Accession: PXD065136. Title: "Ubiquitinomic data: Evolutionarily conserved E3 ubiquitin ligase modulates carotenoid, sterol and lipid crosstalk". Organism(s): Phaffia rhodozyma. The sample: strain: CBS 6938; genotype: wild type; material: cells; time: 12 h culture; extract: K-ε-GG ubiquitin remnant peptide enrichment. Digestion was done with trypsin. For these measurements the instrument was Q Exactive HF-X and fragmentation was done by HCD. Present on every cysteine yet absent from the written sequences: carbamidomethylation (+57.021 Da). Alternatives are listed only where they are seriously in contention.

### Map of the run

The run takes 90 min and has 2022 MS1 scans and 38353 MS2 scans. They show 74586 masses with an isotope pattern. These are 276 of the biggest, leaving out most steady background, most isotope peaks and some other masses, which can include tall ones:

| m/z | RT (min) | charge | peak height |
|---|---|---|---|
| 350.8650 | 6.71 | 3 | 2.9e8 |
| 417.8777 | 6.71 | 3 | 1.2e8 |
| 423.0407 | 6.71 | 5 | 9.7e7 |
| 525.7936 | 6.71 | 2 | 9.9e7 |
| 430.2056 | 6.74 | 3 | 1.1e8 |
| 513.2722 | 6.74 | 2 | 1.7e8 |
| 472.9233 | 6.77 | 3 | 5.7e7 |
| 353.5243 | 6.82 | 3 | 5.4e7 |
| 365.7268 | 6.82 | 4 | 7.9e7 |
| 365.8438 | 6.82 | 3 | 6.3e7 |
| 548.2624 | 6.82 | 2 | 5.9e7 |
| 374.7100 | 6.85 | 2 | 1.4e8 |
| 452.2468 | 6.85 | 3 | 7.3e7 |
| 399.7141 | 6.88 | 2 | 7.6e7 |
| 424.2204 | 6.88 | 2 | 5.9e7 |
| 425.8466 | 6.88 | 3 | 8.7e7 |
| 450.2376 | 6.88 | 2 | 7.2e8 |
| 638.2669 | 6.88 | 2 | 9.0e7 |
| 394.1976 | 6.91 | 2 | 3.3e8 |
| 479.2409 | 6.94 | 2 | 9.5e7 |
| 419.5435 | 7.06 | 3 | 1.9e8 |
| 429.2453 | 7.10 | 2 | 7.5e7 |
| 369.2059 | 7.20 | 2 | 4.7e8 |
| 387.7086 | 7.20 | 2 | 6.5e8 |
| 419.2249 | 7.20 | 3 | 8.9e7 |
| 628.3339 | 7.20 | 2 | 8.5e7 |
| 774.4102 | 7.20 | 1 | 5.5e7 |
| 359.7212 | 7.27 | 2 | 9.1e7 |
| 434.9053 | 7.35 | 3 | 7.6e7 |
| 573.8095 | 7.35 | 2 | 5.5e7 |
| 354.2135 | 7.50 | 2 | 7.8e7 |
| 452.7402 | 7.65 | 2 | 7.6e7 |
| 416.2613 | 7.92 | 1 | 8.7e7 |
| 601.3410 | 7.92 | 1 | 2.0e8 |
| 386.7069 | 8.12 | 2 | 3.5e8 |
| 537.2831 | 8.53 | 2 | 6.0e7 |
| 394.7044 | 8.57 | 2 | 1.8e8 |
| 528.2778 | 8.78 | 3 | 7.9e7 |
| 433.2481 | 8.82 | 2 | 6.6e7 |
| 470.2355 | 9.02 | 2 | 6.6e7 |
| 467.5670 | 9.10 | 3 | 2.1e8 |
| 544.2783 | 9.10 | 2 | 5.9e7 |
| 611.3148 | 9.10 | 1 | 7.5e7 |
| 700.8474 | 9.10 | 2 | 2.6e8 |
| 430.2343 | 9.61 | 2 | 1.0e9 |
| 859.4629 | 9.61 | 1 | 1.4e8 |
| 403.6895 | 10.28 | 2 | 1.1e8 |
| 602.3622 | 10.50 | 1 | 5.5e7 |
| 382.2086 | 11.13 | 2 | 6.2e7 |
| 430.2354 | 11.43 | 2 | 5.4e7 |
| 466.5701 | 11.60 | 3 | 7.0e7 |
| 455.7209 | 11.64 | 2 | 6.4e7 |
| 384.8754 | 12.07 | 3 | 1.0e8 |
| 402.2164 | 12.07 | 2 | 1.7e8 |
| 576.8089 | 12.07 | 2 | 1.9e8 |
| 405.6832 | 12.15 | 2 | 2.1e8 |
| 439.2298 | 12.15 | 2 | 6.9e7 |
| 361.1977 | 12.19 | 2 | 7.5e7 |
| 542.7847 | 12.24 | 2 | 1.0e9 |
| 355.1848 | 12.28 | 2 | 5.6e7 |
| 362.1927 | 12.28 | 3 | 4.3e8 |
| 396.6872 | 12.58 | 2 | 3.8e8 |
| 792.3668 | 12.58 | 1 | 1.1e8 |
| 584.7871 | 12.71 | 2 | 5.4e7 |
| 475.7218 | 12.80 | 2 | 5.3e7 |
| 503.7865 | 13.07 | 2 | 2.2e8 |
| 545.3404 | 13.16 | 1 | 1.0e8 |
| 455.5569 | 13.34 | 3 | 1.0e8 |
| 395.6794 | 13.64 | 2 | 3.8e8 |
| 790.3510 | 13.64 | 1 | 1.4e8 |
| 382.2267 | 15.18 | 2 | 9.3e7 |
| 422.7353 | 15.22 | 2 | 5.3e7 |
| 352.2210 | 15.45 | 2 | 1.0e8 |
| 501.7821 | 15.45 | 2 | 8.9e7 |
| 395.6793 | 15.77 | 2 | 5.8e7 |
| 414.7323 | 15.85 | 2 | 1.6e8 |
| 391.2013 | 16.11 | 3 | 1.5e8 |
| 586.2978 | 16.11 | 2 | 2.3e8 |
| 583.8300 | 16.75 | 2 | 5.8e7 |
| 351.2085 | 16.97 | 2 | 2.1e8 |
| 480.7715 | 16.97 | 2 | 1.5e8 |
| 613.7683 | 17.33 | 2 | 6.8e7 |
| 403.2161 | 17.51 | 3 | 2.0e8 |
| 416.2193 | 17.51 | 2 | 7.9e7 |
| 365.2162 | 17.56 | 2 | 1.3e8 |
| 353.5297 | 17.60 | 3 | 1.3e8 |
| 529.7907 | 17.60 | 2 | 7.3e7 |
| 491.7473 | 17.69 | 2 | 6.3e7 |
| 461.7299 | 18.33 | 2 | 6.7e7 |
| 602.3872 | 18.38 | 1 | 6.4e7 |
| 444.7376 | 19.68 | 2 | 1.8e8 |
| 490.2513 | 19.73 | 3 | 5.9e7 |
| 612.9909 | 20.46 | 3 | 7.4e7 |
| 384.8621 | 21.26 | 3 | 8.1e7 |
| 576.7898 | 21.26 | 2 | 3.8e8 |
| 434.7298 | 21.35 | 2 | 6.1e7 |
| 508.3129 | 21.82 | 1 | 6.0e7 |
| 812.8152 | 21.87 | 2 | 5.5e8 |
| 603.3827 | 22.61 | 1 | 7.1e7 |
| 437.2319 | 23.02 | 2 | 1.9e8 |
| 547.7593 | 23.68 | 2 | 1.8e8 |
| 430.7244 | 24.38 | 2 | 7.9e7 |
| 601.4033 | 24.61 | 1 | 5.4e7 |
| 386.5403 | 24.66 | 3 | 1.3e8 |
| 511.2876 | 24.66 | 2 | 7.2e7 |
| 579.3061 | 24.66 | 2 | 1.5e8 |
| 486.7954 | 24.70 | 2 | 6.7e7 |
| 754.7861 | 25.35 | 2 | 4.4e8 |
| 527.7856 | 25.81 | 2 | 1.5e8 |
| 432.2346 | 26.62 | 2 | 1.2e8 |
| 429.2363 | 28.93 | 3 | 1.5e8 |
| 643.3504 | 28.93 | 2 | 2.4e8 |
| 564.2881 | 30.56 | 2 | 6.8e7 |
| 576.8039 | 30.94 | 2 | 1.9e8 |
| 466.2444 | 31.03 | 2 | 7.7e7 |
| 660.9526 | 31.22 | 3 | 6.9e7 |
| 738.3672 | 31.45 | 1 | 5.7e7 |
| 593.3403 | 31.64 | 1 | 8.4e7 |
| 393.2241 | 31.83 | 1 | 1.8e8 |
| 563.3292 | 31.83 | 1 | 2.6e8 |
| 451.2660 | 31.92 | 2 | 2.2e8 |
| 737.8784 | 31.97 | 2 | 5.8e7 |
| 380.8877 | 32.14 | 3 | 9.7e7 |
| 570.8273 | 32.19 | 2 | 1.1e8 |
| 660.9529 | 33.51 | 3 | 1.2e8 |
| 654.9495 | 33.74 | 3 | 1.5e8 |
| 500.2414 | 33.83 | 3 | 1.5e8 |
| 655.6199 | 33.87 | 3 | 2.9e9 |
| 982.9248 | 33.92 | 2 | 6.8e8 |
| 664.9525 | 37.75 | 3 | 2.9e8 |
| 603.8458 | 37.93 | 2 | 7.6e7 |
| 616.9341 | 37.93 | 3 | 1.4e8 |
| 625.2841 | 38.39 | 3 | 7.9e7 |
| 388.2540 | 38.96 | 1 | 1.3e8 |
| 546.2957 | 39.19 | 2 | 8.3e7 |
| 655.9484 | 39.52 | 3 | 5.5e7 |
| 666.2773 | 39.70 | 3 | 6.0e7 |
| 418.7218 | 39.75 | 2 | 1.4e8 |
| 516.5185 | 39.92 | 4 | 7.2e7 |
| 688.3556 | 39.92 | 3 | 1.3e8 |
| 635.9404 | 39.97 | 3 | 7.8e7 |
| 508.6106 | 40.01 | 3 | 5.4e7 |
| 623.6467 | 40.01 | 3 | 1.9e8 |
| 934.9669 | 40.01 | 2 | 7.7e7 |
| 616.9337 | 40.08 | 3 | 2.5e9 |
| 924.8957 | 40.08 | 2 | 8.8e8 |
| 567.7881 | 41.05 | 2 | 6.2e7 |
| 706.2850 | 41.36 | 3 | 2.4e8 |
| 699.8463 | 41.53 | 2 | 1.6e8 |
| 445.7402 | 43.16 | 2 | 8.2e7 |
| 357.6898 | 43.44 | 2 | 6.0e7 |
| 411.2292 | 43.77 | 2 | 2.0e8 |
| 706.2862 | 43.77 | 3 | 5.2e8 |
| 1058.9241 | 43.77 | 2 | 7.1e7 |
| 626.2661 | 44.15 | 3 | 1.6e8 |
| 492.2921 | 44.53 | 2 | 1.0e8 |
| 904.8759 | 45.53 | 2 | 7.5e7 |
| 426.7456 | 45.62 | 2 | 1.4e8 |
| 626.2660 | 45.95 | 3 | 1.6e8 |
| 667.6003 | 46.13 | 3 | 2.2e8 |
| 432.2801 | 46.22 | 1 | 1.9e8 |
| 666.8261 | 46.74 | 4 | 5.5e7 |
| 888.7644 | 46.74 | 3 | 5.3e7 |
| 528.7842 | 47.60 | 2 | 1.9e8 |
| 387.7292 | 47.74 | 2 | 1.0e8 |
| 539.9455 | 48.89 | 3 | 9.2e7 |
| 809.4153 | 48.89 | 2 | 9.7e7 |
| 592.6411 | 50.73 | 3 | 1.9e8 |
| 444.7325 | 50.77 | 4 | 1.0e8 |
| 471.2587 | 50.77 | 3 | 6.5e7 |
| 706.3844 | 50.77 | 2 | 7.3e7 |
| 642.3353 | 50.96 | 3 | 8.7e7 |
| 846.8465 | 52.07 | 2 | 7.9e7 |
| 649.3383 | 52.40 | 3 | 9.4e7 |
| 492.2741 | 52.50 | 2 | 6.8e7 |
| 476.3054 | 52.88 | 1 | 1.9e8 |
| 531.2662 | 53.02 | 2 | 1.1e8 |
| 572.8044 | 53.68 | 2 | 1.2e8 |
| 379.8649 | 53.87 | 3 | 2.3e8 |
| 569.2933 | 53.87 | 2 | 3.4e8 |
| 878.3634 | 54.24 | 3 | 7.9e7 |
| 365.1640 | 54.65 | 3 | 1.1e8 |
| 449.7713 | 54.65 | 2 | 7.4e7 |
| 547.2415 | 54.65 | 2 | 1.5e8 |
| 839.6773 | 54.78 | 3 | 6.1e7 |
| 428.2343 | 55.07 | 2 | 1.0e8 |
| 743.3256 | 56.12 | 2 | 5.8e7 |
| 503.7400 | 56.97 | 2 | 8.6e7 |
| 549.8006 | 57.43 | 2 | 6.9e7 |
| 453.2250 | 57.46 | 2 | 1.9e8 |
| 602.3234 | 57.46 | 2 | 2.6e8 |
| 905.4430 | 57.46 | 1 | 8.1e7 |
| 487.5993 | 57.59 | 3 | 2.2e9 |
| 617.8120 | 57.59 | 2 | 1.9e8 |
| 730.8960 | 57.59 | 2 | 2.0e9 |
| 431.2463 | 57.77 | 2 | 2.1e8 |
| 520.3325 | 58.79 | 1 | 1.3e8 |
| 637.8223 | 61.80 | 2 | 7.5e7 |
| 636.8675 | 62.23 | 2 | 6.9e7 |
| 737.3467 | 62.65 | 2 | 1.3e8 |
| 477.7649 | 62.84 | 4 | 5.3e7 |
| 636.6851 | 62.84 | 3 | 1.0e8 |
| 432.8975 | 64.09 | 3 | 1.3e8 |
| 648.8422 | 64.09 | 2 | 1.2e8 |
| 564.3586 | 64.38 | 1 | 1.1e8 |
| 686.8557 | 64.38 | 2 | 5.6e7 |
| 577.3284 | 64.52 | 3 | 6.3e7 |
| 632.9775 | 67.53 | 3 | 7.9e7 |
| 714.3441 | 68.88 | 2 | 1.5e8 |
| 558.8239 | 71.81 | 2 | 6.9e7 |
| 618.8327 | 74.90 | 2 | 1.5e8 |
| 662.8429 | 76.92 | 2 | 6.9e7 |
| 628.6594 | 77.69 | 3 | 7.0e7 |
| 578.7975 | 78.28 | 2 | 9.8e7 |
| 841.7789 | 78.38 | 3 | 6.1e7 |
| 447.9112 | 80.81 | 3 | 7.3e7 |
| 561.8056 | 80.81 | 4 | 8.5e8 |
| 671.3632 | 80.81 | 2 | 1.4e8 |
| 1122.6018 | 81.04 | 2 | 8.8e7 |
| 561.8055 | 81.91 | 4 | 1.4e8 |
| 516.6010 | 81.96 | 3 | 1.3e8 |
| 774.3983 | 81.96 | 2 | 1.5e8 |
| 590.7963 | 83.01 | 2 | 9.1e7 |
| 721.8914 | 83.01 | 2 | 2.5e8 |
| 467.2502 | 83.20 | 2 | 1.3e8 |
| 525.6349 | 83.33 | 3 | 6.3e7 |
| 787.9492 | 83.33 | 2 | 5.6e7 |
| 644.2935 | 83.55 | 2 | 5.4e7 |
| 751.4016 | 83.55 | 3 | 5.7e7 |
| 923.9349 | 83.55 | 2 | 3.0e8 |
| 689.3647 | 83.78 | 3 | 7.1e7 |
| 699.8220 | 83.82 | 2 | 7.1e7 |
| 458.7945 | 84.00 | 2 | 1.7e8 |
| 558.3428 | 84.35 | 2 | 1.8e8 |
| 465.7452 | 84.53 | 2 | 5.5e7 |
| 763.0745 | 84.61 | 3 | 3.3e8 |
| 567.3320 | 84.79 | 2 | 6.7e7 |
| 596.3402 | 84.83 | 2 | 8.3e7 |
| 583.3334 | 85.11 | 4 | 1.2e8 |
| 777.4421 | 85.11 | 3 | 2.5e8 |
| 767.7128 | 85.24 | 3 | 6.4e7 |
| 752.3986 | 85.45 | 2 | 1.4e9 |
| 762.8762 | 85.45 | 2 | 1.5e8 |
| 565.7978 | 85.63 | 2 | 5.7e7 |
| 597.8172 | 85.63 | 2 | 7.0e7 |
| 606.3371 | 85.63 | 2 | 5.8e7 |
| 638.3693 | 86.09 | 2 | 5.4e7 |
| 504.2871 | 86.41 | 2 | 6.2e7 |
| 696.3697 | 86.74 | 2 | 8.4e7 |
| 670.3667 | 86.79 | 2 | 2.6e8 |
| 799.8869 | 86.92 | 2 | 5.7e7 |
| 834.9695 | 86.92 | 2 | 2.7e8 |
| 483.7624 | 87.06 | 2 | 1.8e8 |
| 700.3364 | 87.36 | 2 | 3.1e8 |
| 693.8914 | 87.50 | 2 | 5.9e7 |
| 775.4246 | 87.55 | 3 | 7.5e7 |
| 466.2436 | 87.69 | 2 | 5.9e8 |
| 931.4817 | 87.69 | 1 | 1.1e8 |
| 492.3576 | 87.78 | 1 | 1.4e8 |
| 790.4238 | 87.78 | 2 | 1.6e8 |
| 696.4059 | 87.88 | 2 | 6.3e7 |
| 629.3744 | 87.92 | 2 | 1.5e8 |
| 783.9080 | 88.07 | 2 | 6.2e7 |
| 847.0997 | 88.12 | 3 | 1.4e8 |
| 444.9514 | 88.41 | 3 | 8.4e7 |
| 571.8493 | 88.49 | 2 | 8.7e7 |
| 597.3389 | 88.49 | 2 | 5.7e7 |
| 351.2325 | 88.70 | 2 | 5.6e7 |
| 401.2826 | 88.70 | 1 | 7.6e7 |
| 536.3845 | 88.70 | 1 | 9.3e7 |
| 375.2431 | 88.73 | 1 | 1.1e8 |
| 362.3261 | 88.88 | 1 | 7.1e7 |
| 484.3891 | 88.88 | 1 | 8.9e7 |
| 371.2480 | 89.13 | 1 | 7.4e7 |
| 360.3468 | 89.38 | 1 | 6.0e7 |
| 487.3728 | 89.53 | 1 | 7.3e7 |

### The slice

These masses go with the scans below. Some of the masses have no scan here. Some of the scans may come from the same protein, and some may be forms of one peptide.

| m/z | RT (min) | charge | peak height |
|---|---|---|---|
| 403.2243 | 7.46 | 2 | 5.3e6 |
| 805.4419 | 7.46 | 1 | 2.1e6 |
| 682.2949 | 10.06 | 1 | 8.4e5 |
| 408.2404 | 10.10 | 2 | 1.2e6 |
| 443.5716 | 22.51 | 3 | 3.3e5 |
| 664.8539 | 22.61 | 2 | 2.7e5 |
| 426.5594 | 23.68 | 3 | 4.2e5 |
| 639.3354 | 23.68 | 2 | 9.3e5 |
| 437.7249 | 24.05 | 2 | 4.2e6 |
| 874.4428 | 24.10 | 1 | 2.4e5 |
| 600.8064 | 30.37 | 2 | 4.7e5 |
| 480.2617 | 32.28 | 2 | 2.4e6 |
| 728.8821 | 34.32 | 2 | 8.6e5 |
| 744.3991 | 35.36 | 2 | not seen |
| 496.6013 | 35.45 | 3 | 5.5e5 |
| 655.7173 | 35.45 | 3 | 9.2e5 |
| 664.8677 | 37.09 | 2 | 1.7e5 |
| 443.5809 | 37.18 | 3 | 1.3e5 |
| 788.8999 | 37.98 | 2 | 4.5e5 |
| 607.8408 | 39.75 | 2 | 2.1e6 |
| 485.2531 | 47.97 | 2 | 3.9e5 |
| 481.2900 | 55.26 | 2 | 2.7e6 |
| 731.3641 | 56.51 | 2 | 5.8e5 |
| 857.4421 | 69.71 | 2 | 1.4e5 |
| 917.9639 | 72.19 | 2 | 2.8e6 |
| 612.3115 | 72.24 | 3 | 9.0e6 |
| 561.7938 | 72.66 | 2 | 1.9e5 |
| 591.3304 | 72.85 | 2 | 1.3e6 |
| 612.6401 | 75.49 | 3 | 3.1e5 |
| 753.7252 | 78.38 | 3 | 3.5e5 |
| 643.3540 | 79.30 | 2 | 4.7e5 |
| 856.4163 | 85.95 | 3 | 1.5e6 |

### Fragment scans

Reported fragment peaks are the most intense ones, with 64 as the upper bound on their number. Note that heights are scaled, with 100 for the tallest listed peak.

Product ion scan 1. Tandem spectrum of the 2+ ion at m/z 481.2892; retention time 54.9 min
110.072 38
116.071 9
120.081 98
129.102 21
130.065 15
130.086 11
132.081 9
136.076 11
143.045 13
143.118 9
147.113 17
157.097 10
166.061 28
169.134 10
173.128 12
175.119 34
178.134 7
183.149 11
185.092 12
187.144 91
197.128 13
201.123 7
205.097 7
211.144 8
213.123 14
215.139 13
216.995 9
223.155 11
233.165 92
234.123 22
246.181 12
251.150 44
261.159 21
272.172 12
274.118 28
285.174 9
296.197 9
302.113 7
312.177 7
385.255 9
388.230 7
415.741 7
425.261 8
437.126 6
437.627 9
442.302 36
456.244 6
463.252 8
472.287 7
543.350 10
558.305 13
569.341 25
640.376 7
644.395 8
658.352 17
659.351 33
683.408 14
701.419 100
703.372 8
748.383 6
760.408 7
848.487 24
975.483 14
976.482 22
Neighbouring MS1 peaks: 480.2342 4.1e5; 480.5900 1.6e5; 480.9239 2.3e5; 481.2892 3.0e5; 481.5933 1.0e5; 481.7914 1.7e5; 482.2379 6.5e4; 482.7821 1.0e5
Rank 1: LFGTTPVVK [secure, 99%]
From: UTP--glucose-1-phosphate uridylyltransferase (A0A0F7SP94, Phaffia rhodozyma)
Fragment ions:
147.11: y1
246.18: y2
442.30: y4
543.35: y5
644.40: y6
701.42: y7
848.49: y8
261.16: b2
129.10: y1-H2O
130.09: y1-NH3
683.41: y7-H2O
415.74: y8-H2O²⁺
233.17: a2
472.29: precursor-H2O²⁺
296.20: internal-PVV
120.08: immonium F

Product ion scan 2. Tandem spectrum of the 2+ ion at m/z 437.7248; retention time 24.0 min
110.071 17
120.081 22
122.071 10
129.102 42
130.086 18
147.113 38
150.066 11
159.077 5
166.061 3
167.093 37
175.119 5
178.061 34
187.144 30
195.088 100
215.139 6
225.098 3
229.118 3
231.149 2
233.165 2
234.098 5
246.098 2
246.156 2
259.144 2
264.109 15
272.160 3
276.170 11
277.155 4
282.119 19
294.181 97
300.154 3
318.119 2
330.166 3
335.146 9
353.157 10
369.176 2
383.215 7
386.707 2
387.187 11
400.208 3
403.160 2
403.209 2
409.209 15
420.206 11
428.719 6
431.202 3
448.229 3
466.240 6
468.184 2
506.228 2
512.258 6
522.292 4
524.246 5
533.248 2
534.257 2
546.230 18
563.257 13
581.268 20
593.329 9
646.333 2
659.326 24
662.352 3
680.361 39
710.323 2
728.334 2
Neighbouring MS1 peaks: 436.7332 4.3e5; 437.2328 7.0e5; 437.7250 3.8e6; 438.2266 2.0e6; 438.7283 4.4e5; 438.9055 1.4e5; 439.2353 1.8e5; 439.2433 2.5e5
Rank 1: GHSAIDFK [secure, 99%]
From: UTP--glucose-1-phosphate uridylyltransferase (A0A0F7SP94, Phaffia rhodozyma)
Fragment ions:
147.11: y1
294.18: y2
409.21: y3
522.29: y4
593.33: y5
680.36: y6
195.09: b2
282.12: b3
353.16: b4
466.24: b5
581.27: b6
728.33: b7
129.10: y1-H2O
130.09: y1-NH3
276.17: y2-H2O
277.16: y2-NH3
662.35: y6-H2O
400.21: y7-H2O²⁺
264.11: b3-H2O
335.15: b4-H2O
448.23: b5-H2O
563.26: b6-H2O
710.32: b7-H2O
167.09: a2
428.72: precursor-H2O²⁺
159.08: internal-SA
225.10: internal-HS
229.12: internal-ID
272.16: internal-SAI
300.15: internal-AID
387.19: internal-SAID
110.07: immonium H
120.08: immonium F

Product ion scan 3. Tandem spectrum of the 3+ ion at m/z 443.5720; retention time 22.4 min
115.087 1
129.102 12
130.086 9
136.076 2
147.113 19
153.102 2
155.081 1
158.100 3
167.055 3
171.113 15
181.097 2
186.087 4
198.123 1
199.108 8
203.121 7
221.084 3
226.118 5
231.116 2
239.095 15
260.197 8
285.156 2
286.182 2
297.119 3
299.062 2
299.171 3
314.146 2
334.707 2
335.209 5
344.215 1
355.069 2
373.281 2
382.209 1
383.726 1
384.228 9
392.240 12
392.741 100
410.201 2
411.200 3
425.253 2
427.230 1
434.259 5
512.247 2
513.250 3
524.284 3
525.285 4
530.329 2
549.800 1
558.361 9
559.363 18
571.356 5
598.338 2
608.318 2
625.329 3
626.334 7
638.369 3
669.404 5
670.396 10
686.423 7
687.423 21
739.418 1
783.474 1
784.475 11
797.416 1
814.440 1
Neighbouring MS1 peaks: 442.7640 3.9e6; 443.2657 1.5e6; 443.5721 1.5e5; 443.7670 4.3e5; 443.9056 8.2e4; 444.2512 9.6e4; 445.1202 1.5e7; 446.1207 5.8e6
Rank 1: MVANVQDPAQKK [probable, 90%]
From: UTP--glucose-1-phosphate uridylyltransferase (A0A0F7SP94, Phaffia rhodozyma)
Fragment ions:
147.11: y1
571.36: y5
286.18: y5²⁺
814.44: y7
549.80: y10²⁺
231.12: b2
129.10: y1-H2O
130.09: y1-NH3
797.42: y7-NH3
203.12: a2
Probable second peptide in the scan: TPQGQIIK (2+), giving b2 199.11, y2 260.20, y3 373.28, b5 512.25, y5 558.36, b6 625.33, y6 686.42, y7 783.47

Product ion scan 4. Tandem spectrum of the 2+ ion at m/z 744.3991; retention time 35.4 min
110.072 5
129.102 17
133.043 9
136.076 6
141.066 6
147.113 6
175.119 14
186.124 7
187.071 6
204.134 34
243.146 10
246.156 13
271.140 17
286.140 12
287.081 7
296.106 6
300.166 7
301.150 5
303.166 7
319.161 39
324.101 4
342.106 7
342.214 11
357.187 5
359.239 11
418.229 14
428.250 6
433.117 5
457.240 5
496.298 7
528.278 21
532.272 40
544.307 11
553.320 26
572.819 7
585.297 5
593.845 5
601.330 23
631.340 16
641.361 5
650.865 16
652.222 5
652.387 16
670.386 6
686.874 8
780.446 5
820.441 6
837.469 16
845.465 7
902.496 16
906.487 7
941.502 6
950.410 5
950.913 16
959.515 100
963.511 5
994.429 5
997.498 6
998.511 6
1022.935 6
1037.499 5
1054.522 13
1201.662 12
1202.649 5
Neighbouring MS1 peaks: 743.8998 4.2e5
Rank 1: ADVK[GG]GGTLVNVDGK as its M+1 isotope [secure, 99%]
From: UTP--glucose-1-phosphate uridylyltransferase (A0A0F7SP94, Phaffia rhodozyma)
Fragment ions:
147.11: y1
204.13: y2
319.16: y3
418.23: y4
532.27: y5
631.34: y6
845.47: y8
902.50: y9
959.52: y10
1201.66: y11
601.33: y11²⁺
650.87: y12²⁺
187.07: b2
286.14: b3
528.28: b4
585.30: b5
129.10: y1-H2O
186.12: y2-H2O
301.15: y3-H2O
941.50: y10-H2O
300.17: internal-K[GG]G
342.21: internal-VK[GG]
357.19: internal-K[GG]GG
428.25: internal-TLVN
457.24: internal-DVK[GG]

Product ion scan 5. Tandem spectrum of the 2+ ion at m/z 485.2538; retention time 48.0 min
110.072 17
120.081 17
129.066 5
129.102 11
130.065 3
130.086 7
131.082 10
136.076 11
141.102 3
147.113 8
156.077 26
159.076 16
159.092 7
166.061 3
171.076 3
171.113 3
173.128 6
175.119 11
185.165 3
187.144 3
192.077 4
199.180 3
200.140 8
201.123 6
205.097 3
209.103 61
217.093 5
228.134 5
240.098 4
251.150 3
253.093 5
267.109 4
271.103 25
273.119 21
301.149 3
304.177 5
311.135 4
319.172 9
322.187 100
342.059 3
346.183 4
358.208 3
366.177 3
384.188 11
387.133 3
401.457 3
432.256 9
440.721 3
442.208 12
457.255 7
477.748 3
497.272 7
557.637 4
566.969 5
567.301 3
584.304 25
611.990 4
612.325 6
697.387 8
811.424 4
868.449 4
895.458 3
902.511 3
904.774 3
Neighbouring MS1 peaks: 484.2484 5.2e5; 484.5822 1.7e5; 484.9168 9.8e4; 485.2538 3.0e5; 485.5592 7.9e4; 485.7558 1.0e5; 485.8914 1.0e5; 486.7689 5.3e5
Rank 1: TGNLSIIDH [secure, 99%]
From: UTP--glucose-1-phosphate uridylyltransferase (A0A0F7SP94, Phaffia rhodozyma)
Fragment ions:
156.08: y1
271.10: y2
384.19: y3
497.27: y4
584.30: y5
697.39: y6
811.42: y7
868.45: y8
159.08: b2
273.12: b3
253.09: y2-H2O
366.18: y3-H2O
131.08: a2
110.07: immonium H

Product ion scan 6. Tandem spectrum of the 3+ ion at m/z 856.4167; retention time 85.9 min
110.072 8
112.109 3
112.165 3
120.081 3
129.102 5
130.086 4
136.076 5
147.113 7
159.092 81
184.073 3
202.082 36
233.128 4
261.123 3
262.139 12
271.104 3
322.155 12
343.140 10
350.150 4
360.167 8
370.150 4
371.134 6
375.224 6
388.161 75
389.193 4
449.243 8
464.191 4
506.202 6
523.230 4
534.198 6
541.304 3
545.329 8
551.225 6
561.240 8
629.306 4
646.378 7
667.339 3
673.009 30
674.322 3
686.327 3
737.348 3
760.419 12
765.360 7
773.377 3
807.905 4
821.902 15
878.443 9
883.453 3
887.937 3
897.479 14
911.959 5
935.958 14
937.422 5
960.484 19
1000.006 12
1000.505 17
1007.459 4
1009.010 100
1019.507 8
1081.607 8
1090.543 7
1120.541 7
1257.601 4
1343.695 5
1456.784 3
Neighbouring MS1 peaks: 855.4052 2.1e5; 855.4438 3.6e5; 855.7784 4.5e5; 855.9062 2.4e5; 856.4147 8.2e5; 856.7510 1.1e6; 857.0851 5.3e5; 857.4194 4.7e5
Rank 1: SNWYPPGHGDIFDALHNTGLIDK [secure, 99%]
From: UTP--glucose-1-phosphate uridylyltransferase (A0A0F7SP94, Phaffia rhodozyma)
Fragment ions:
147.11: y1
262.14: y2
375.22: y3
545.33: y5
646.38: y6
760.42: y7
897.48: y8
449.24: y8²⁺
1081.61: y10
541.30: y10²⁺
1343.70: y12
1456.78: y13
883.45: y16²⁺
911.96: y17²⁺
960.48: y18²⁺
1009.01: y19²⁺
1090.54: y20²⁺
202.08: b2
388.16: b3
551.23: b4
129.10: y1-H2O
130.09: y1-NH3
1000.01: y19-H2O²⁺
1000.51: y19-NH3²⁺
184.07: b2-H2O
370.15: b3-H2O
371.13: b3-NH3
534.20: b4-NH3
360.17: a3
523.23: a4
233.13: internal-YP-CO
261.12: internal-YP
322.16: internal-WY-CO
350.15: internal-WY
389.19: internal-PPGH
464.19: internal-NWY
561.24: internal-PPGHGD
110.07: immonium H
120.08: immonium F
136.08: immonium Y
159.09: immonium W

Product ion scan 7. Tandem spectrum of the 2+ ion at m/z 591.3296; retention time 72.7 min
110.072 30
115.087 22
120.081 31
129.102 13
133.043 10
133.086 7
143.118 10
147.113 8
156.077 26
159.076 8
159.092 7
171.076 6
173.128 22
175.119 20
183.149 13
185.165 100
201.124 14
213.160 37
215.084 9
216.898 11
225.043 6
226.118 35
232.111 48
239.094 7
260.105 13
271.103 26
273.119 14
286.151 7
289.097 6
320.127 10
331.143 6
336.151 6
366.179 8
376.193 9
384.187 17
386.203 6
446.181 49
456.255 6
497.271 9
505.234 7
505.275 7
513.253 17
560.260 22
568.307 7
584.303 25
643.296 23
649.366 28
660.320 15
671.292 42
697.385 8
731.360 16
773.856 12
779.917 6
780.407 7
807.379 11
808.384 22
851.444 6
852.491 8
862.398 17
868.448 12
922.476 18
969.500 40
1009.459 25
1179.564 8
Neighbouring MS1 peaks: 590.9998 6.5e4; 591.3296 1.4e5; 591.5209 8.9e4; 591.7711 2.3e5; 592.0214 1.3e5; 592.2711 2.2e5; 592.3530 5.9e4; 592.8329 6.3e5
Compared with scan 5, the neutral mass is about 212.15 Da heavier. Recurring here: scan 5's y1, y2, y3, y4, y5, y6 and y8.
Rank 1: LVTGNLSIIDH [secure, 99%]
From: UTP--glucose-1-phosphate uridylyltransferase (A0A0F7SP94, Phaffia rhodozyma)
Fragment ions:
156.08: y1
271.10: y2
384.19: y3
497.27: y4
584.30: y5
697.39: y6
868.45: y8
969.50: y9
213.16: b2
366.18: y3-H2O
185.17: a2
273.12: internal-TGN
386.20: internal-TGNL
110.07: immonium H

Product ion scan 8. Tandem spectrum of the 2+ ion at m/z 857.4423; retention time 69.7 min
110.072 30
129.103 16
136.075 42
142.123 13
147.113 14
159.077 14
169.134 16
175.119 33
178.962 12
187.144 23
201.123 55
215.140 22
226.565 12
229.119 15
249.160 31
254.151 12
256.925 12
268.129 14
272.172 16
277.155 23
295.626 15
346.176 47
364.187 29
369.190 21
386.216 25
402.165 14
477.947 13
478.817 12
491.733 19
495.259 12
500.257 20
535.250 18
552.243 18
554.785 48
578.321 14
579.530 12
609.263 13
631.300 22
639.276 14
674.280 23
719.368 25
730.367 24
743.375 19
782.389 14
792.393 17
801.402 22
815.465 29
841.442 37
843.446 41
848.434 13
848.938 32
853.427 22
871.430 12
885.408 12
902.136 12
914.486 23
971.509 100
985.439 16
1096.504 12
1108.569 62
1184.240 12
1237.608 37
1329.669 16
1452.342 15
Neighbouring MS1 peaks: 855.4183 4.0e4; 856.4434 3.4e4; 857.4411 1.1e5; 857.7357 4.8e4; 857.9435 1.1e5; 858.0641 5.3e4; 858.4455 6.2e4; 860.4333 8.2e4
Rank 1: LYSLEHGALVMNPNR [secure, 99%]
From: UTP--glucose-1-phosphate uridylyltransferase (A0A0F7SP94, Phaffia rhodozyma)
Fragment ions:
175.12: y1
386.22: y3
500.26: y4
631.30: y5
730.37: y6
843.45: y7
914.49: y8
971.51: y9
1108.57: y10
554.79: y10²⁺
1237.61: y11
719.37: y13²⁺
277.16: b2
364.19: b3
743.38: b6
871.43: b8
369.19: y3-NH3
792.39: y14-NH3²⁺
346.18: b3-H2O
782.39: b7-H2O
853.43: b8-H2O
249.16: a2
848.43: precursor-H2O²⁺
848.94: precursor-NH3²⁺
201.12: internal-SL
110.07: immonium H
136.08: immonium Y

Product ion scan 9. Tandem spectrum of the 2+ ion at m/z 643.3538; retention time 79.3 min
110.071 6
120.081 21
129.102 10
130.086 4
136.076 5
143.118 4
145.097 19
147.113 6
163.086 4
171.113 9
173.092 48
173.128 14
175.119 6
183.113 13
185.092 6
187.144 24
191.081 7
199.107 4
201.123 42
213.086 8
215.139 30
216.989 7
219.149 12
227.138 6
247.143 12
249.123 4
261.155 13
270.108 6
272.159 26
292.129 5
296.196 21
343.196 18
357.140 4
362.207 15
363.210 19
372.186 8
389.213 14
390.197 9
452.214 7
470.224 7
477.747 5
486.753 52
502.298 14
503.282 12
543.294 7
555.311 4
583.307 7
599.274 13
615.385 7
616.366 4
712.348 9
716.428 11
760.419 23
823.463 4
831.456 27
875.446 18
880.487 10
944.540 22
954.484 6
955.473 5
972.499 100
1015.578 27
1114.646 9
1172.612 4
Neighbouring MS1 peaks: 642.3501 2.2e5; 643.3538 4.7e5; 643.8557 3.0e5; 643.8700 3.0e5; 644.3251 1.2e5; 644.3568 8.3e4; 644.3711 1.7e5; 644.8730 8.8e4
Rank 1: ISIPDGSILENK [secure, 99%]
From: UTP--glucose-1-phosphate uridylyltransferase (A0A0F7SP94, Phaffia rhodozyma)
Fragment ions:
147.11: y1
261.16: y2
390.20: y3
503.28: y4
616.37: y5
760.42: y7
875.45: y8
972.50: y9
486.75: y9²⁺
543.29: y10²⁺
1172.61: y11
201.12: b2
583.31: b6
129.10: y1-H2O
130.09: y1-NH3
372.19: y3-H2O
343.20: y6-H2O²⁺
954.48: y9-H2O
955.47: y9-NH3
477.75: y9-H2O²⁺
183.11: b2-H2O
296.20: b3-H2O
173.13: a2
555.31: a6
185.09: internal-PD-CO
213.09: internal-PD
270.11: internal-PDG
357.14: internal-PDGS
470.22: internal-PDGSI

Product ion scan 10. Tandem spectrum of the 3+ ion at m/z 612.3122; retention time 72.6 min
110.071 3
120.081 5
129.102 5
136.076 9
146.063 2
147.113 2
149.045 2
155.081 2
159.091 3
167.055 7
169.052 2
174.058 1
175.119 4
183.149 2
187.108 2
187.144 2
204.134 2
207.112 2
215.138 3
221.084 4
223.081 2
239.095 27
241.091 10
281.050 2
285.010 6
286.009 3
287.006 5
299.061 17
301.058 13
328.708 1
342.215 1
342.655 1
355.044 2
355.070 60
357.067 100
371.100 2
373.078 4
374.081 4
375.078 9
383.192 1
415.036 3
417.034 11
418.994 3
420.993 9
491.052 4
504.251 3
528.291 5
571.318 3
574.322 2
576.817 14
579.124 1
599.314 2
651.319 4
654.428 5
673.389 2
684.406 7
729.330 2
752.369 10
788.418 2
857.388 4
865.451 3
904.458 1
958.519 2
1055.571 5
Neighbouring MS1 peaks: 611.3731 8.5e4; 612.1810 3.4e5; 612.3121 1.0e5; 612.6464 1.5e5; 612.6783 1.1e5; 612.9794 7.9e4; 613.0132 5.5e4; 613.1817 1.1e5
Rank 1: YSNHNLQILTFNQSR [probable, 90%]
From: UTP--glucose-1-phosphate uridylyltransferase (A0A0F7SP94, Phaffia rhodozyma)
Fragment ions:
175.12: y1
504.25: y4
651.32: y5
752.37: y6
865.45: y7
729.33: b6
857.39: b7
110.07: immonium H
120.08: immonium F
136.08: immonium Y

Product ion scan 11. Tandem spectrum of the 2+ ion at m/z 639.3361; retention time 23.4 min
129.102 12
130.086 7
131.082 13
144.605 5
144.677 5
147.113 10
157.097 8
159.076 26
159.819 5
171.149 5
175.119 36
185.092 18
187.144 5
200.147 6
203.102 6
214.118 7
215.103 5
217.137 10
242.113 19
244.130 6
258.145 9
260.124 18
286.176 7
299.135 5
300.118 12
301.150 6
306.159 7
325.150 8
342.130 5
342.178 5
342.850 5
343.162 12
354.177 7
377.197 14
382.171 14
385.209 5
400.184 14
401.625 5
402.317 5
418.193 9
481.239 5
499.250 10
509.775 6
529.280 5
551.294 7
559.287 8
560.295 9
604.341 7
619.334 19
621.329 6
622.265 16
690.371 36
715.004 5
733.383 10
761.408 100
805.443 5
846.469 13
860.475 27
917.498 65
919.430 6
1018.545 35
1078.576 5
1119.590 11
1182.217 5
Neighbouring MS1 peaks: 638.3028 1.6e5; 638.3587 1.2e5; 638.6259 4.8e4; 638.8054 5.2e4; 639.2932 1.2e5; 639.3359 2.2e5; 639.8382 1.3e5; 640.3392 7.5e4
Rank 1: SATTGVAAK[GG]AMR [secure, 99%]
From: UTP--glucose-1-phosphate uridylyltransferase (A0A0F7SP94, Phaffia rhodozyma)
Fragment ions:
175.12: y1
306.16: y2
377.20: y3
619.33: y4
690.37: y5
761.41: y6
860.48: y7
917.50: y8
1018.55: y9
509.78: y9²⁺
1119.59: y10
560.30: y10²⁺
159.08: b2
260.12: b3
418.19: b5
551.29: y10-H2O²⁺
242.11: b3-H2O
343.16: b4-H2O
400.18: b5-H2O
499.25: b6-H2O
131.08: a2
129.10: internal-GV-CO
157.10: internal-GV
185.09: internal-TT-H2O
203.10: internal-TT
258.15: internal-TGV

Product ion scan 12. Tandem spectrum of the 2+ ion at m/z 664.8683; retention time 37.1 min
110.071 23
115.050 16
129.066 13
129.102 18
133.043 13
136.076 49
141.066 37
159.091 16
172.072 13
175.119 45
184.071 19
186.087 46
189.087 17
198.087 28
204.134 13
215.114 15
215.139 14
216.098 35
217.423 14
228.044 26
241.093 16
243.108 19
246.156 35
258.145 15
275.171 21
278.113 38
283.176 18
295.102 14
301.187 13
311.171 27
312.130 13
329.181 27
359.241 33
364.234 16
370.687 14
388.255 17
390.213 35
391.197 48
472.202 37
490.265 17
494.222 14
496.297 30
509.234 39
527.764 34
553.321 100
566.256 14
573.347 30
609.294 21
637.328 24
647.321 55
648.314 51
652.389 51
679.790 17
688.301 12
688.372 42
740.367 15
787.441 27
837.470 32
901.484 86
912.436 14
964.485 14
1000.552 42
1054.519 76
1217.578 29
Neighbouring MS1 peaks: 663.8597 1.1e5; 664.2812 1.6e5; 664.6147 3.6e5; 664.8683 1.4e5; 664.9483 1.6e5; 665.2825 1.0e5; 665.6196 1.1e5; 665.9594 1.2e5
Rank 1: GGTLVNVDGK[GG]VR [secure, 99%]
From: UTP--glucose-1-phosphate uridylyltransferase (A0A0F7SP94, Phaffia rhodozyma)
Fragment ions:
175.12: y1
573.35: y4
688.37: y5
787.44: y6
901.48: y7
1000.55: y8
115.05: b2
216.10: b3
329.18: b4
198.09: b3-H2O
311.17: b4-H2O
301.19: a4

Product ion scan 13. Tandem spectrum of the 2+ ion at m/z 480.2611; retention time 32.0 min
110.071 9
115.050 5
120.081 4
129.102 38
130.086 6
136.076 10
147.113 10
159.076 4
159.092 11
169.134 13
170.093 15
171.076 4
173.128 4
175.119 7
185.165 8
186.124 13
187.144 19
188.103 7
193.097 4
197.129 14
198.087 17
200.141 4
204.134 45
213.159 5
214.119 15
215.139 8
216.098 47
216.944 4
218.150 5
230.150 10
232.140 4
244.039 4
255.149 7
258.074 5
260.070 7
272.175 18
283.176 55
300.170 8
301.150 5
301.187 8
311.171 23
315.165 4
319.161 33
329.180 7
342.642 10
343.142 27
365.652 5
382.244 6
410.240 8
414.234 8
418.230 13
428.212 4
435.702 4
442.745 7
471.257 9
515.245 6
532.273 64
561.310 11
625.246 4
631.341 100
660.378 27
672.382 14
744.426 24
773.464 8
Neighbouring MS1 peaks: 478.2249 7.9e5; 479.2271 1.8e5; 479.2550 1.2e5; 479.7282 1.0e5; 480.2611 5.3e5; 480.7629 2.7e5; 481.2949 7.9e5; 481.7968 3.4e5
Relative to scan 12, the neutral mass is about 369.21 Da lighter. The peaks in common include scan 12's b2, b3 and b4. Moved by the same mass: that scan's y4 to 204.13 (y2 here), y5 to 319.16 (y3 here), y6 to 418.23 (y4 here), y7 to 532.27 (y5 here), y8 to 631.34 (y6 here).
Rank 1: GGTLVNVDGK [secure, 99%]
From: UTP--glucose-1-phosphate uridylyltransferase (A0A0F7SP94, Phaffia rhodozyma)
Fragment ions:
147.11: y1
204.13: y2
319.16: y3
418.23: y4
532.27: y5
631.34: y6
744.43: y7
115.05: b2
216.10: b3
329.18: b4
129.10: y1-H2O
130.09: y1-NH3
186.12: y2-H2O
301.15: y3-H2O
515.25: y5-NH3
414.23: y8-H2O²⁺
442.75: y9-H2O²⁺
198.09: b3-H2O
311.17: b4-H2O
410.24: b5-H2O
188.10: a3
301.19: a4
471.26: precursor-H2O²⁺
159.08: internal-GT
185.17: internal-LV-CO
187.14: internal-TL-CO
197.13: internal-TL-H2O
213.16: internal-LV
214.12: internal-VN
215.14: internal-TL
428.21: internal-VNVD

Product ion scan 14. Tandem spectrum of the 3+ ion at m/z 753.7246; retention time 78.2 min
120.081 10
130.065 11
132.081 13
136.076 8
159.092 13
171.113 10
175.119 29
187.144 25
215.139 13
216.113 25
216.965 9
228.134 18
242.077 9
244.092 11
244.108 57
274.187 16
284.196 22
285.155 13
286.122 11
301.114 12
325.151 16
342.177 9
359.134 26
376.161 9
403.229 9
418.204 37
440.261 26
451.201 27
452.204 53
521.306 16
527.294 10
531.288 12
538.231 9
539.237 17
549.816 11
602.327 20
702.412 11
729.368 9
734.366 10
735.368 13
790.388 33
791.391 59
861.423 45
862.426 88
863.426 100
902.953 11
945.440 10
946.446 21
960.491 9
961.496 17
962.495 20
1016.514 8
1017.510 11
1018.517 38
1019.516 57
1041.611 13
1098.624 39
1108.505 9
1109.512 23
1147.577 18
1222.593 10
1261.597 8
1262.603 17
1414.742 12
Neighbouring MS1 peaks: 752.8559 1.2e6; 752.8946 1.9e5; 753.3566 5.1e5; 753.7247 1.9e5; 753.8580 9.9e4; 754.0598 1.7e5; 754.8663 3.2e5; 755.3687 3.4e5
Rank 1: LNGGLGTTMGCVGPK[GG]SVIEVR [secure, 99%]
From: UTP--glucose-1-phosphate uridylyltransferase (A0A0F7SP94, Phaffia rhodozyma)
Fragment ions:
175.12: y1
274.19: y2
403.23: y3
702.41: y6
1041.61: y8
521.31: y8²⁺
1098.62: y9
549.82: y9²⁺
1414.74: y12
902.95: y16²⁺
1016.51: y19²⁺
228.13: b2
285.16: b3
342.18: b4
325.15: b4-NH3
863.43: b17-H2O²⁺
Probable second peptide in the scan: GWDQGVAGMAIGGER (2+), giving b2 244.11, b3 359.13, y4 418.20, y5 531.29, y6 602.33, y8 790.39, y9 861.42, y10 960.49, y11 1017.51

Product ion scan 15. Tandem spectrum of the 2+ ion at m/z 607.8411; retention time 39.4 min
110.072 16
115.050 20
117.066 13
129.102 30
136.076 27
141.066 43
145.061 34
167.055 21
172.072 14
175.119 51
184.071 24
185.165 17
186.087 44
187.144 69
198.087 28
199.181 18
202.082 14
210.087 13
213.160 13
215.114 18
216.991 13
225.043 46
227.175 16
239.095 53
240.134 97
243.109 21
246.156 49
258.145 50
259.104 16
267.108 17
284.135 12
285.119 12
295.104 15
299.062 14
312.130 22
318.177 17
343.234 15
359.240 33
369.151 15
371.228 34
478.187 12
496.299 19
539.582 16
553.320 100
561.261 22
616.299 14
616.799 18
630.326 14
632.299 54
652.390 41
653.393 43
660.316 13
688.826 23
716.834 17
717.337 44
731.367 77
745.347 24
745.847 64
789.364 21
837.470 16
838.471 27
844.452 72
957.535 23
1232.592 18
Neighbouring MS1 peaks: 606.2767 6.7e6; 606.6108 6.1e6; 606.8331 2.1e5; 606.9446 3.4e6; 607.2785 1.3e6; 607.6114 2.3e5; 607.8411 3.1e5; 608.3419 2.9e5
Rank 1: GTVIIVANEGNK [secure, 99%]
From: UTP--glucose-1-phosphate uridylyltransferase (A0A0F7SP94, Phaffia rhodozyma)
Fragment ions:
318.18: y3
561.26: y5
632.30: y6
731.37: y7
844.45: y8
957.54: y9
258.15: b3
371.23: b4
129.10: y1-H2O
141.07: b2-H2O
240.13: b3-H2O
343.23: a4

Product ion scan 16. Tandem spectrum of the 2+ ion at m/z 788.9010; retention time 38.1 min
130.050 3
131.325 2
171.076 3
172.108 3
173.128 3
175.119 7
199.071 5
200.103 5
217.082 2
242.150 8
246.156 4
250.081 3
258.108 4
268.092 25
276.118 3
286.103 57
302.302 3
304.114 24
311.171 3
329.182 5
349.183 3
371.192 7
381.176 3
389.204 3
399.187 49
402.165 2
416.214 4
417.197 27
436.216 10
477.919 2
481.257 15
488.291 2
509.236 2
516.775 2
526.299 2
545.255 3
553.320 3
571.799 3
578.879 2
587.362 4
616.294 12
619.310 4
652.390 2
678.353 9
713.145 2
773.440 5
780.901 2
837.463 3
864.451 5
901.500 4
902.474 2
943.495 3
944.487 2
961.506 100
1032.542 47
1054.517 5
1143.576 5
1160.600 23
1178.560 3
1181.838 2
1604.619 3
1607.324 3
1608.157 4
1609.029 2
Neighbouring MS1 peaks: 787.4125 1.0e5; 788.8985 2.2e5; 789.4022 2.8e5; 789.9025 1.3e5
Rank 1: [Acetyl]-SSSLQAPSVK[GG]SSSR [secure, 99%]
From: UTP--glucose-1-phosphate uridylyltransferase (A0A0F7SP94, Phaffia rhodozyma)
Fragment ions:
175.12: y1
349.18: y3
436.22: y4
678.35: y5
864.45: y7
961.51: y8
481.26: y8²⁺
1032.54: y9
516.78: y9²⁺
1160.60: y10
130.05: b1
217.08: b2
304.11: b3
417.20: b4
545.26: b5
616.29: b6
943.50: y8-H2O
944.49: y8-NH3
1143.58: y10-NH3
571.80: y10-H2O²⁺
199.07: b2-H2O
286.10: b3-H2O
399.19: b4-H2O
276.12: a3
389.20: a4
172.11: internal-QA-CO
200.10: internal-QA
242.15: internal-LQ
311.17: internal-SLQ-H2O
329.18: internal-SLQ
416.21: internal-SSLQ
526.30: internal-PSVK[GG]

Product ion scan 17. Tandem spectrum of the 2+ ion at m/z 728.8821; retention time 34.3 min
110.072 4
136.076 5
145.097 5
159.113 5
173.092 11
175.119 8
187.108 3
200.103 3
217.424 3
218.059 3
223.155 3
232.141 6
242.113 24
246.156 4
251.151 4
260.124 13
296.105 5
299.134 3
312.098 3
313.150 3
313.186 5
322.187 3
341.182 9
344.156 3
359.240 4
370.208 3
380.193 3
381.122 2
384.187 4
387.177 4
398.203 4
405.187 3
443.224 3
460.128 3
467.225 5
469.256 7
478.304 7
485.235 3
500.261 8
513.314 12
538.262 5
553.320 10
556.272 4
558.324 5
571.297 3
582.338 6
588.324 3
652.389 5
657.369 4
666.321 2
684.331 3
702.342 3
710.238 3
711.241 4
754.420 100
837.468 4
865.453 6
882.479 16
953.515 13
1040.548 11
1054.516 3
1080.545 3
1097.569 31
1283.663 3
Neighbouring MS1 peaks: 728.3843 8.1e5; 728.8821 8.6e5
Rank 1: TASVGSAQPGSPALGR as its M+1 isotope [secure, 99%]
From: uridine/cytidine kinase (A0A0F7SQ17, Phaffia rhodozyma)
Fragment ions:
175.12: y1
232.14: y2
513.31: y5
657.37: y7
754.42: y8
882.48: y9
953.52: y10
1040.55: y11
1097.57: y12
1283.66: y14
173.09: b2
260.12: b3
702.34: b8
582.34: y6-H2O
865.45: y9-NH3
1080.55: y12-NH3
242.11: b3-H2O
341.18: b4-H2O
398.20: b5-H2O
485.24: b6-H2O
556.27: b7-H2O
684.33: b8-H2O
145.10: a2
159.11: internal-SV-CO
187.11: internal-SV
200.10: internal-AQ
313.15: internal-GSPA
344.16: internal-GSAQ
384.19: internal-SAQP

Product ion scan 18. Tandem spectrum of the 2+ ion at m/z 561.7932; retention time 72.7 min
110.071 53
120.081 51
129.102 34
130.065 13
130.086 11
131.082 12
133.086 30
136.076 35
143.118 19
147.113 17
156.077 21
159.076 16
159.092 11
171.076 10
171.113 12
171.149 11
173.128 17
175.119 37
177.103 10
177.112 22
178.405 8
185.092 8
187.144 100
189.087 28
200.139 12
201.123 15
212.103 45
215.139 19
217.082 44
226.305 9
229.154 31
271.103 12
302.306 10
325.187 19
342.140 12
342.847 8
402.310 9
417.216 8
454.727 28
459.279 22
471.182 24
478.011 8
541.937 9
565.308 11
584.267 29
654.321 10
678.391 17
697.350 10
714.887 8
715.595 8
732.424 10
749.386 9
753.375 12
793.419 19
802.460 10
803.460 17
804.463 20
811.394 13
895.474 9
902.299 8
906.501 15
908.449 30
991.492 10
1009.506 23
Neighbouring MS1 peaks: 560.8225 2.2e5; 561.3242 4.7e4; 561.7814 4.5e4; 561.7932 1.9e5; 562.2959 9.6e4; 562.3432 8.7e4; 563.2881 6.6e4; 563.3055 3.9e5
Rank 1: TIPNILEADH [secure, 99%]
From: UTP--glucose-1-phosphate uridylyltransferase (A0A0F7SP94, Phaffia rhodozyma)
Fragment ions:
156.08: y1
271.10: y2
342.14: y3
471.18: y4
584.27: y5
697.35: y6
811.39: y7
908.45: y8
454.73: y8²⁺
215.14: b2
187.14: a2
325.19: internal-IPN
110.07: immonium H

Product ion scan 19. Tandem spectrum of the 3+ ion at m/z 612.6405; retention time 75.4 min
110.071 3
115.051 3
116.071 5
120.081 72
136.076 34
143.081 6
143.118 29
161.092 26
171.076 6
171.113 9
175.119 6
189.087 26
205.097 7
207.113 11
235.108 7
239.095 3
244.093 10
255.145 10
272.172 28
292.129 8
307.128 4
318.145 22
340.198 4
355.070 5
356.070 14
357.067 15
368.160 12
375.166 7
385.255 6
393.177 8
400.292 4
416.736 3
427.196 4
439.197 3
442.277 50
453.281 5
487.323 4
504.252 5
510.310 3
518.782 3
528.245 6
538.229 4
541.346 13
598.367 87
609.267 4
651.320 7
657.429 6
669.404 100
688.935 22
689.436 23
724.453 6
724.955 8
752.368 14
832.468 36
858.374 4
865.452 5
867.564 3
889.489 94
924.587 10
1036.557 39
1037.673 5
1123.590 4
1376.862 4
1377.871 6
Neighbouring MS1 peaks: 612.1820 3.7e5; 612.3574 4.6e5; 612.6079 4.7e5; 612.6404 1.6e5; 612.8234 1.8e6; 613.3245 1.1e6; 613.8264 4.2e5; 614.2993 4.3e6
Rank 1: YSNHN[Deamidated]LQILTFNQSR [outside chance, 30%] / YSN[Deamidated]HNLQILTFNQSR [outside chance, 20%] / YSNHNLQ[Deamidated]ILTFNQSR [outside chance, 15%]
These differ only in where the modification sits.
From: UTP--glucose-1-phosphate uridylyltransferase (A0A0F7SP94, Phaffia rhodozyma), if the peptide is right
Fragment ions under the best match:
175.12: y1
504.25: y4
651.32: y5
752.37: y6
865.45: y7
858.37: b7
110.07: immonium H
120.08: immonium F
136.08: immonium Y

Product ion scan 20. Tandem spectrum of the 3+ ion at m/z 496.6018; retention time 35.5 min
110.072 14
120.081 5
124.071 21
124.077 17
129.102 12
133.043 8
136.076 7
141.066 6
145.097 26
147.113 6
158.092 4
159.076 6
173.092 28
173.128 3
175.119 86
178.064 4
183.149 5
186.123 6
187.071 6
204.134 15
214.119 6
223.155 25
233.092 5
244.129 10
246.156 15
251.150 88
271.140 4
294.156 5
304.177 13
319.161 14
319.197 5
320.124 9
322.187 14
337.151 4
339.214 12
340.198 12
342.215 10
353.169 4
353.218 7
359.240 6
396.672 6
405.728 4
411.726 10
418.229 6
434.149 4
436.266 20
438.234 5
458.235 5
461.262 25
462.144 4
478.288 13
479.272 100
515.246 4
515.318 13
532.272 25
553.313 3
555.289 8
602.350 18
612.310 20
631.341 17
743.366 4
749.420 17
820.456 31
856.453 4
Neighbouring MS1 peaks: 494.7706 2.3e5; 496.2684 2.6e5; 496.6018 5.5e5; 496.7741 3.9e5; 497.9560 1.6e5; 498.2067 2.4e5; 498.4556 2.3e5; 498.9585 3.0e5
Rank 1: ADVK[GG]GGTLVNVDGK as its M+1 isotope [probable, 90%]
From: UTP--glucose-1-phosphate uridylyltransferase (A0A0F7SP94, Phaffia rhodozyma)
Fragment ions:
147.11: y1
204.13: y2
319.16: y3
418.23: y4
532.27: y5
631.34: y6
187.07: b2
743.37: b7
856.45: b8
129.10: y1-H2O
186.12: y2-H2O
515.25: y5-NH3
159.08: a2

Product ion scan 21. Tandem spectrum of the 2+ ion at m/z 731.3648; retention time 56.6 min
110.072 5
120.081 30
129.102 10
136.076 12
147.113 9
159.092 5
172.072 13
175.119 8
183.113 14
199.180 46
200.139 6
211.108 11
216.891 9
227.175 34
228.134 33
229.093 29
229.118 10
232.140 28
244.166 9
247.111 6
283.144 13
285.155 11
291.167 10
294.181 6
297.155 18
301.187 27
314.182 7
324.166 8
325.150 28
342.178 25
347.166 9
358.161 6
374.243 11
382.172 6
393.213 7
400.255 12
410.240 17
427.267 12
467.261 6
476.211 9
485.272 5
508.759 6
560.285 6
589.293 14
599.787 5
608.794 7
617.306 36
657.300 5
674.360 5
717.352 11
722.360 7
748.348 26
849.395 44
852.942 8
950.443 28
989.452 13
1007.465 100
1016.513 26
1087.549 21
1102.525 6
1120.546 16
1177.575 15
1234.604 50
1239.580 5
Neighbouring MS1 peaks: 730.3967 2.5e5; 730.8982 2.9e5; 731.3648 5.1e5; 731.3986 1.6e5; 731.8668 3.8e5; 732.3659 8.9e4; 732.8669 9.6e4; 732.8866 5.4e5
Compared with scan 14, the neutral mass is about 797.44 Da lighter. Recurring here: scan 14's b2, b3 and b4. Shifted by that mass: scan 14's y9 to 301.19 (y3 here), y12 to 617.31 (y6 here).
Rank 1: LNGGLGTTMGCVGPK [secure, 99%]
From: UTP--glucose-1-phosphate uridylyltransferase (A0A0F7SP94, Phaffia rhodozyma)
Fragment ions:
147.11: y1
244.17: y2
301.19: y3
400.26: y4
560.29: y5
617.31: y6
748.35: y7
849.40: y8
950.44: y9
1007.47: y10
1120.55: y11
1177.58: y12
589.29: y12²⁺
228.13: b2
285.16: b3
342.18: b4
129.10: y1-H2O
989.45: y10-H2O
608.79: y13-H2O²⁺
211.11: b2-NH3
324.17: b4-H2O
325.15: b4-NH3
200.14: a2
314.18: a4
722.36: precursor-H2O²⁺
172.07: internal-NG
229.09: internal-NGG

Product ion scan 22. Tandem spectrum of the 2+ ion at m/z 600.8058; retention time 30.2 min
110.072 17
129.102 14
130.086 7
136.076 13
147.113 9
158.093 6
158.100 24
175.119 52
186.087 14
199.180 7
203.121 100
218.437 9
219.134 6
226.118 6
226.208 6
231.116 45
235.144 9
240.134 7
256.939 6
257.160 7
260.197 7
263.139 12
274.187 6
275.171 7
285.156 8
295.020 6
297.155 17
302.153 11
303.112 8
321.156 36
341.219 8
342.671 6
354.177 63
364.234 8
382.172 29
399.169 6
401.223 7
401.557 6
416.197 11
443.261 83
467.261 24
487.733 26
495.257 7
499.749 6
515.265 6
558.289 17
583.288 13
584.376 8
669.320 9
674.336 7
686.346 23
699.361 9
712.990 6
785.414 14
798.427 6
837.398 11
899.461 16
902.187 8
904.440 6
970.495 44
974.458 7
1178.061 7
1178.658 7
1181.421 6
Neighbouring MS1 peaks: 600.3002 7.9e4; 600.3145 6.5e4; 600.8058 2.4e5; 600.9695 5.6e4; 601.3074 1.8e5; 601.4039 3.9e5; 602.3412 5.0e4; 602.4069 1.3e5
Compared with scan 3, the neutral mass is about 128.10 Da lighter. The peaks in common include that scan's b2 and y1. Moved by the same mass: that scan's y5 to 443.26 (y4 here), y7 to 686.35 (y6 here).
Rank 1: MVANVQDPAQK [secure, 99%]
From: UTP--glucose-1-phosphate uridylyltransferase (A0A0F7SP94, Phaffia rhodozyma)
Fragment ions:
147.11: y1
275.17: y2
443.26: y4
558.29: y5
686.35: y6
785.41: y7
899.46: y8
970.50: y9
231.12: b2
302.15: b3
416.20: b4
515.27: b5
129.10: y1-H2O
130.09: y1-NH3
257.16: y2-H2O
669.32: y6-NH3
399.17: b4-NH3
837.40: b8-H2O
203.12: a2
158.09: internal-AN-CO
186.09: internal-AN
285.16: internal-VAN
297.16: internal-PAQ

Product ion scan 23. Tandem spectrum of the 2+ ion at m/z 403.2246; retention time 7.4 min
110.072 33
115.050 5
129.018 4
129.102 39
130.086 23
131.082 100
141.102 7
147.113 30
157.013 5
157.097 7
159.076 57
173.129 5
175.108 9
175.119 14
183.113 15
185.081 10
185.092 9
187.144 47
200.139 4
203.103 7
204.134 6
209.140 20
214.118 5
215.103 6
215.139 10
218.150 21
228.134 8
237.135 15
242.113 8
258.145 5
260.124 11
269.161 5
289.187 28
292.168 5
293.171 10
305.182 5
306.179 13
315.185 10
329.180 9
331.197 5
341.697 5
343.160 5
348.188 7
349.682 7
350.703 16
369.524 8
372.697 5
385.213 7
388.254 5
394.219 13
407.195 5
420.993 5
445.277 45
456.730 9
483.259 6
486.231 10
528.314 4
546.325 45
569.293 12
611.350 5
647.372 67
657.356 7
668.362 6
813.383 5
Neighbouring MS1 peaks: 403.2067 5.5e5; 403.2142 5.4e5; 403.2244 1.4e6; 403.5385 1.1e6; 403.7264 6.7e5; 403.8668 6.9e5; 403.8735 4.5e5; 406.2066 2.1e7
Compared with scan 11, the neutral mass is about 472.22 Da lighter. The peaks in common include that scan's b2 and b3. Moved by the same mass: scan 11's y4 to 147.11 (y1 here), y5 to 218.15 (y2 here), y6 to 289.19 (y3 here), y7 to 388.25 (y4 here), y8 to 445.28 (y5 here).
Rank 1: SATTGVAAK [secure, 99%]
From: UTP--glucose-1-phosphate uridylyltransferase (A0A0F7SP94, Phaffia rhodozyma)
Fragment ions:
147.11: y1
218.15: y2
289.19: y3
388.25: y4
445.28: y5
546.33: y6
647.37: y7
159.08: b2
260.12: b3
129.10: y1-H2O
130.09: y1-NH3
200.14: y2-H2O
528.31: y6-H2O
315.19: y7-H2O²⁺
350.70: y8-H2O²⁺
242.11: b3-H2O
343.16: b4-H2O
131.08: a2
394.22: precursor-H2O²⁺
157.10: internal-GV
175.11: internal-TT-CO
185.09: internal-TT-H2O
203.10: internal-TT
228.13: internal-GVA
258.15: internal-TGV
329.18: internal-TGVA

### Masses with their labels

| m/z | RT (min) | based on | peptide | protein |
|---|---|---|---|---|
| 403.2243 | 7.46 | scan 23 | SATTGVAAK | UTP--glucose-1-phosphate uridylyltransferase (A0A0F7SP94) |
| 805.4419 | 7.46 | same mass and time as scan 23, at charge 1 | SATTGVAAK | UTP--glucose-1-phosphate uridylyltransferase (A0A0F7SP94) |
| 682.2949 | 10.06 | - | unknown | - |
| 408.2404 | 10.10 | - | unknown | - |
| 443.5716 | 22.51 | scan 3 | MVANVQDPAQKK | UTP--glucose-1-phosphate uridylyltransferase (A0A0F7SP94) |
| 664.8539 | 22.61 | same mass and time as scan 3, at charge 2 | MVANVQDPAQKK | UTP--glucose-1-phosphate uridylyltransferase (A0A0F7SP94) |
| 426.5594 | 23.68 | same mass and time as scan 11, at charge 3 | SATTGVAAK[GG]AMR | UTP--glucose-1-phosphate uridylyltransferase (A0A0F7SP94) |
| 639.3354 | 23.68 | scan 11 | SATTGVAAK[GG]AMR | UTP--glucose-1-phosphate uridylyltransferase (A0A0F7SP94) |
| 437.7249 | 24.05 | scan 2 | GHSAIDFK | UTP--glucose-1-phosphate uridylyltransferase (A0A0F7SP94) |
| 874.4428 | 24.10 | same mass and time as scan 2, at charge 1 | GHSAIDFK | UTP--glucose-1-phosphate uridylyltransferase (A0A0F7SP94) |
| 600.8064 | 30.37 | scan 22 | MVANVQDPAQK | UTP--glucose-1-phosphate uridylyltransferase (A0A0F7SP94) |
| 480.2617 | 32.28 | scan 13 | GGTLVNVDGK | UTP--glucose-1-phosphate uridylyltransferase (A0A0F7SP94) |
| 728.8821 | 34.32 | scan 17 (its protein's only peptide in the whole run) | TASVGSAQPGSPALGR as its M+1 isotope | uridine/cytidine kinase (A0A0F7SQ17) (rests on one peptide) |
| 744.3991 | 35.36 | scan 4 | ADVK[GG]GGTLVNVDGK as its M+1 isotope | UTP--glucose-1-phosphate uridylyltransferase (A0A0F7SP94) |
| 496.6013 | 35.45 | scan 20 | ADVK[GG]GGTLVNVDGK as its M+1 isotope | UTP--glucose-1-phosphate uridylyltransferase (A0A0F7SP94) |
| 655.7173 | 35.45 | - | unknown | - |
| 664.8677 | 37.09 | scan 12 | GGTLVNVDGK[GG]VR | UTP--glucose-1-phosphate uridylyltransferase (A0A0F7SP94) |
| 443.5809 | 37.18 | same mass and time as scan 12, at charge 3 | GGTLVNVDGK[GG]VR | UTP--glucose-1-phosphate uridylyltransferase (A0A0F7SP94) |
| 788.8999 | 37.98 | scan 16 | [Acetyl]-SSSLQAPSVK[GG]SSSR | UTP--glucose-1-phosphate uridylyltransferase (A0A0F7SP94) |
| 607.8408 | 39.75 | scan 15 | GTVIIVANEGNK | UTP--glucose-1-phosphate uridylyltransferase (A0A0F7SP94) |
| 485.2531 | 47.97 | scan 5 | TGNLSIIDH | UTP--glucose-1-phosphate uridylyltransferase (A0A0F7SP94) |
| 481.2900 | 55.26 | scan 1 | LFGTTPVVK | UTP--glucose-1-phosphate uridylyltransferase (A0A0F7SP94) |
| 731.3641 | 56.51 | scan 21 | LNGGLGTTMGCVGPK | UTP--glucose-1-phosphate uridylyltransferase (A0A0F7SP94) |
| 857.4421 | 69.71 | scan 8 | LYSLEHGALVMNPNR | UTP--glucose-1-phosphate uridylyltransferase (A0A0F7SP94) |
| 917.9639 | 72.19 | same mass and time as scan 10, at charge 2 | YSNHNLQILTFNQSR | UTP--glucose-1-phosphate uridylyltransferase (A0A0F7SP94) |
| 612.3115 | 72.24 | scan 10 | YSNHNLQILTFNQSR | UTP--glucose-1-phosphate uridylyltransferase (A0A0F7SP94) |
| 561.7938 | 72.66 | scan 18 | TIPNILEADH | UTP--glucose-1-phosphate uridylyltransferase (A0A0F7SP94) |
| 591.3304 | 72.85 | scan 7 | LVTGNLSIIDH | UTP--glucose-1-phosphate uridylyltransferase (A0A0F7SP94) |
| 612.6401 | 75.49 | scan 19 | YSNHN[Deamidated]LQILTFNQSR (only a guess) | UTP--glucose-1-phosphate uridylyltransferase (A0A0F7SP94), if the peptide is right |
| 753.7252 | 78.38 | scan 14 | LNGGLGTTMGCVGPK[GG]SVIEVR | UTP--glucose-1-phosphate uridylyltransferase (A0A0F7SP94) |
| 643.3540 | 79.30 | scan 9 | ISIPDGSILENK | UTP--glucose-1-phosphate uridylyltransferase (A0A0F7SP94) |
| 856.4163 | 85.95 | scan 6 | SNWYPPGHGDIFDALHNTGLIDK | UTP--glucose-1-phosphate uridylyltransferase (A0A0F7SP94) |

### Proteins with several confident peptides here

- Scans 1, 2, 3, 4, 5, 6, 7, 8, 9, 10, 11, 12, 13, 14, 15, 16, 18, 20, 21, 22 and 23: 20 peptides of UTP--glucose-1-phosphate uridylyltransferase (A0A0F7SP94, Phaffia rhodozyma). These scans cover residues 2-15, 18-37, 43-54, 116-136, 181-195, 216-238, 284-299, 404-427, 444-453 and 470-504 of its 504 residues. Scan 19 may belong here too.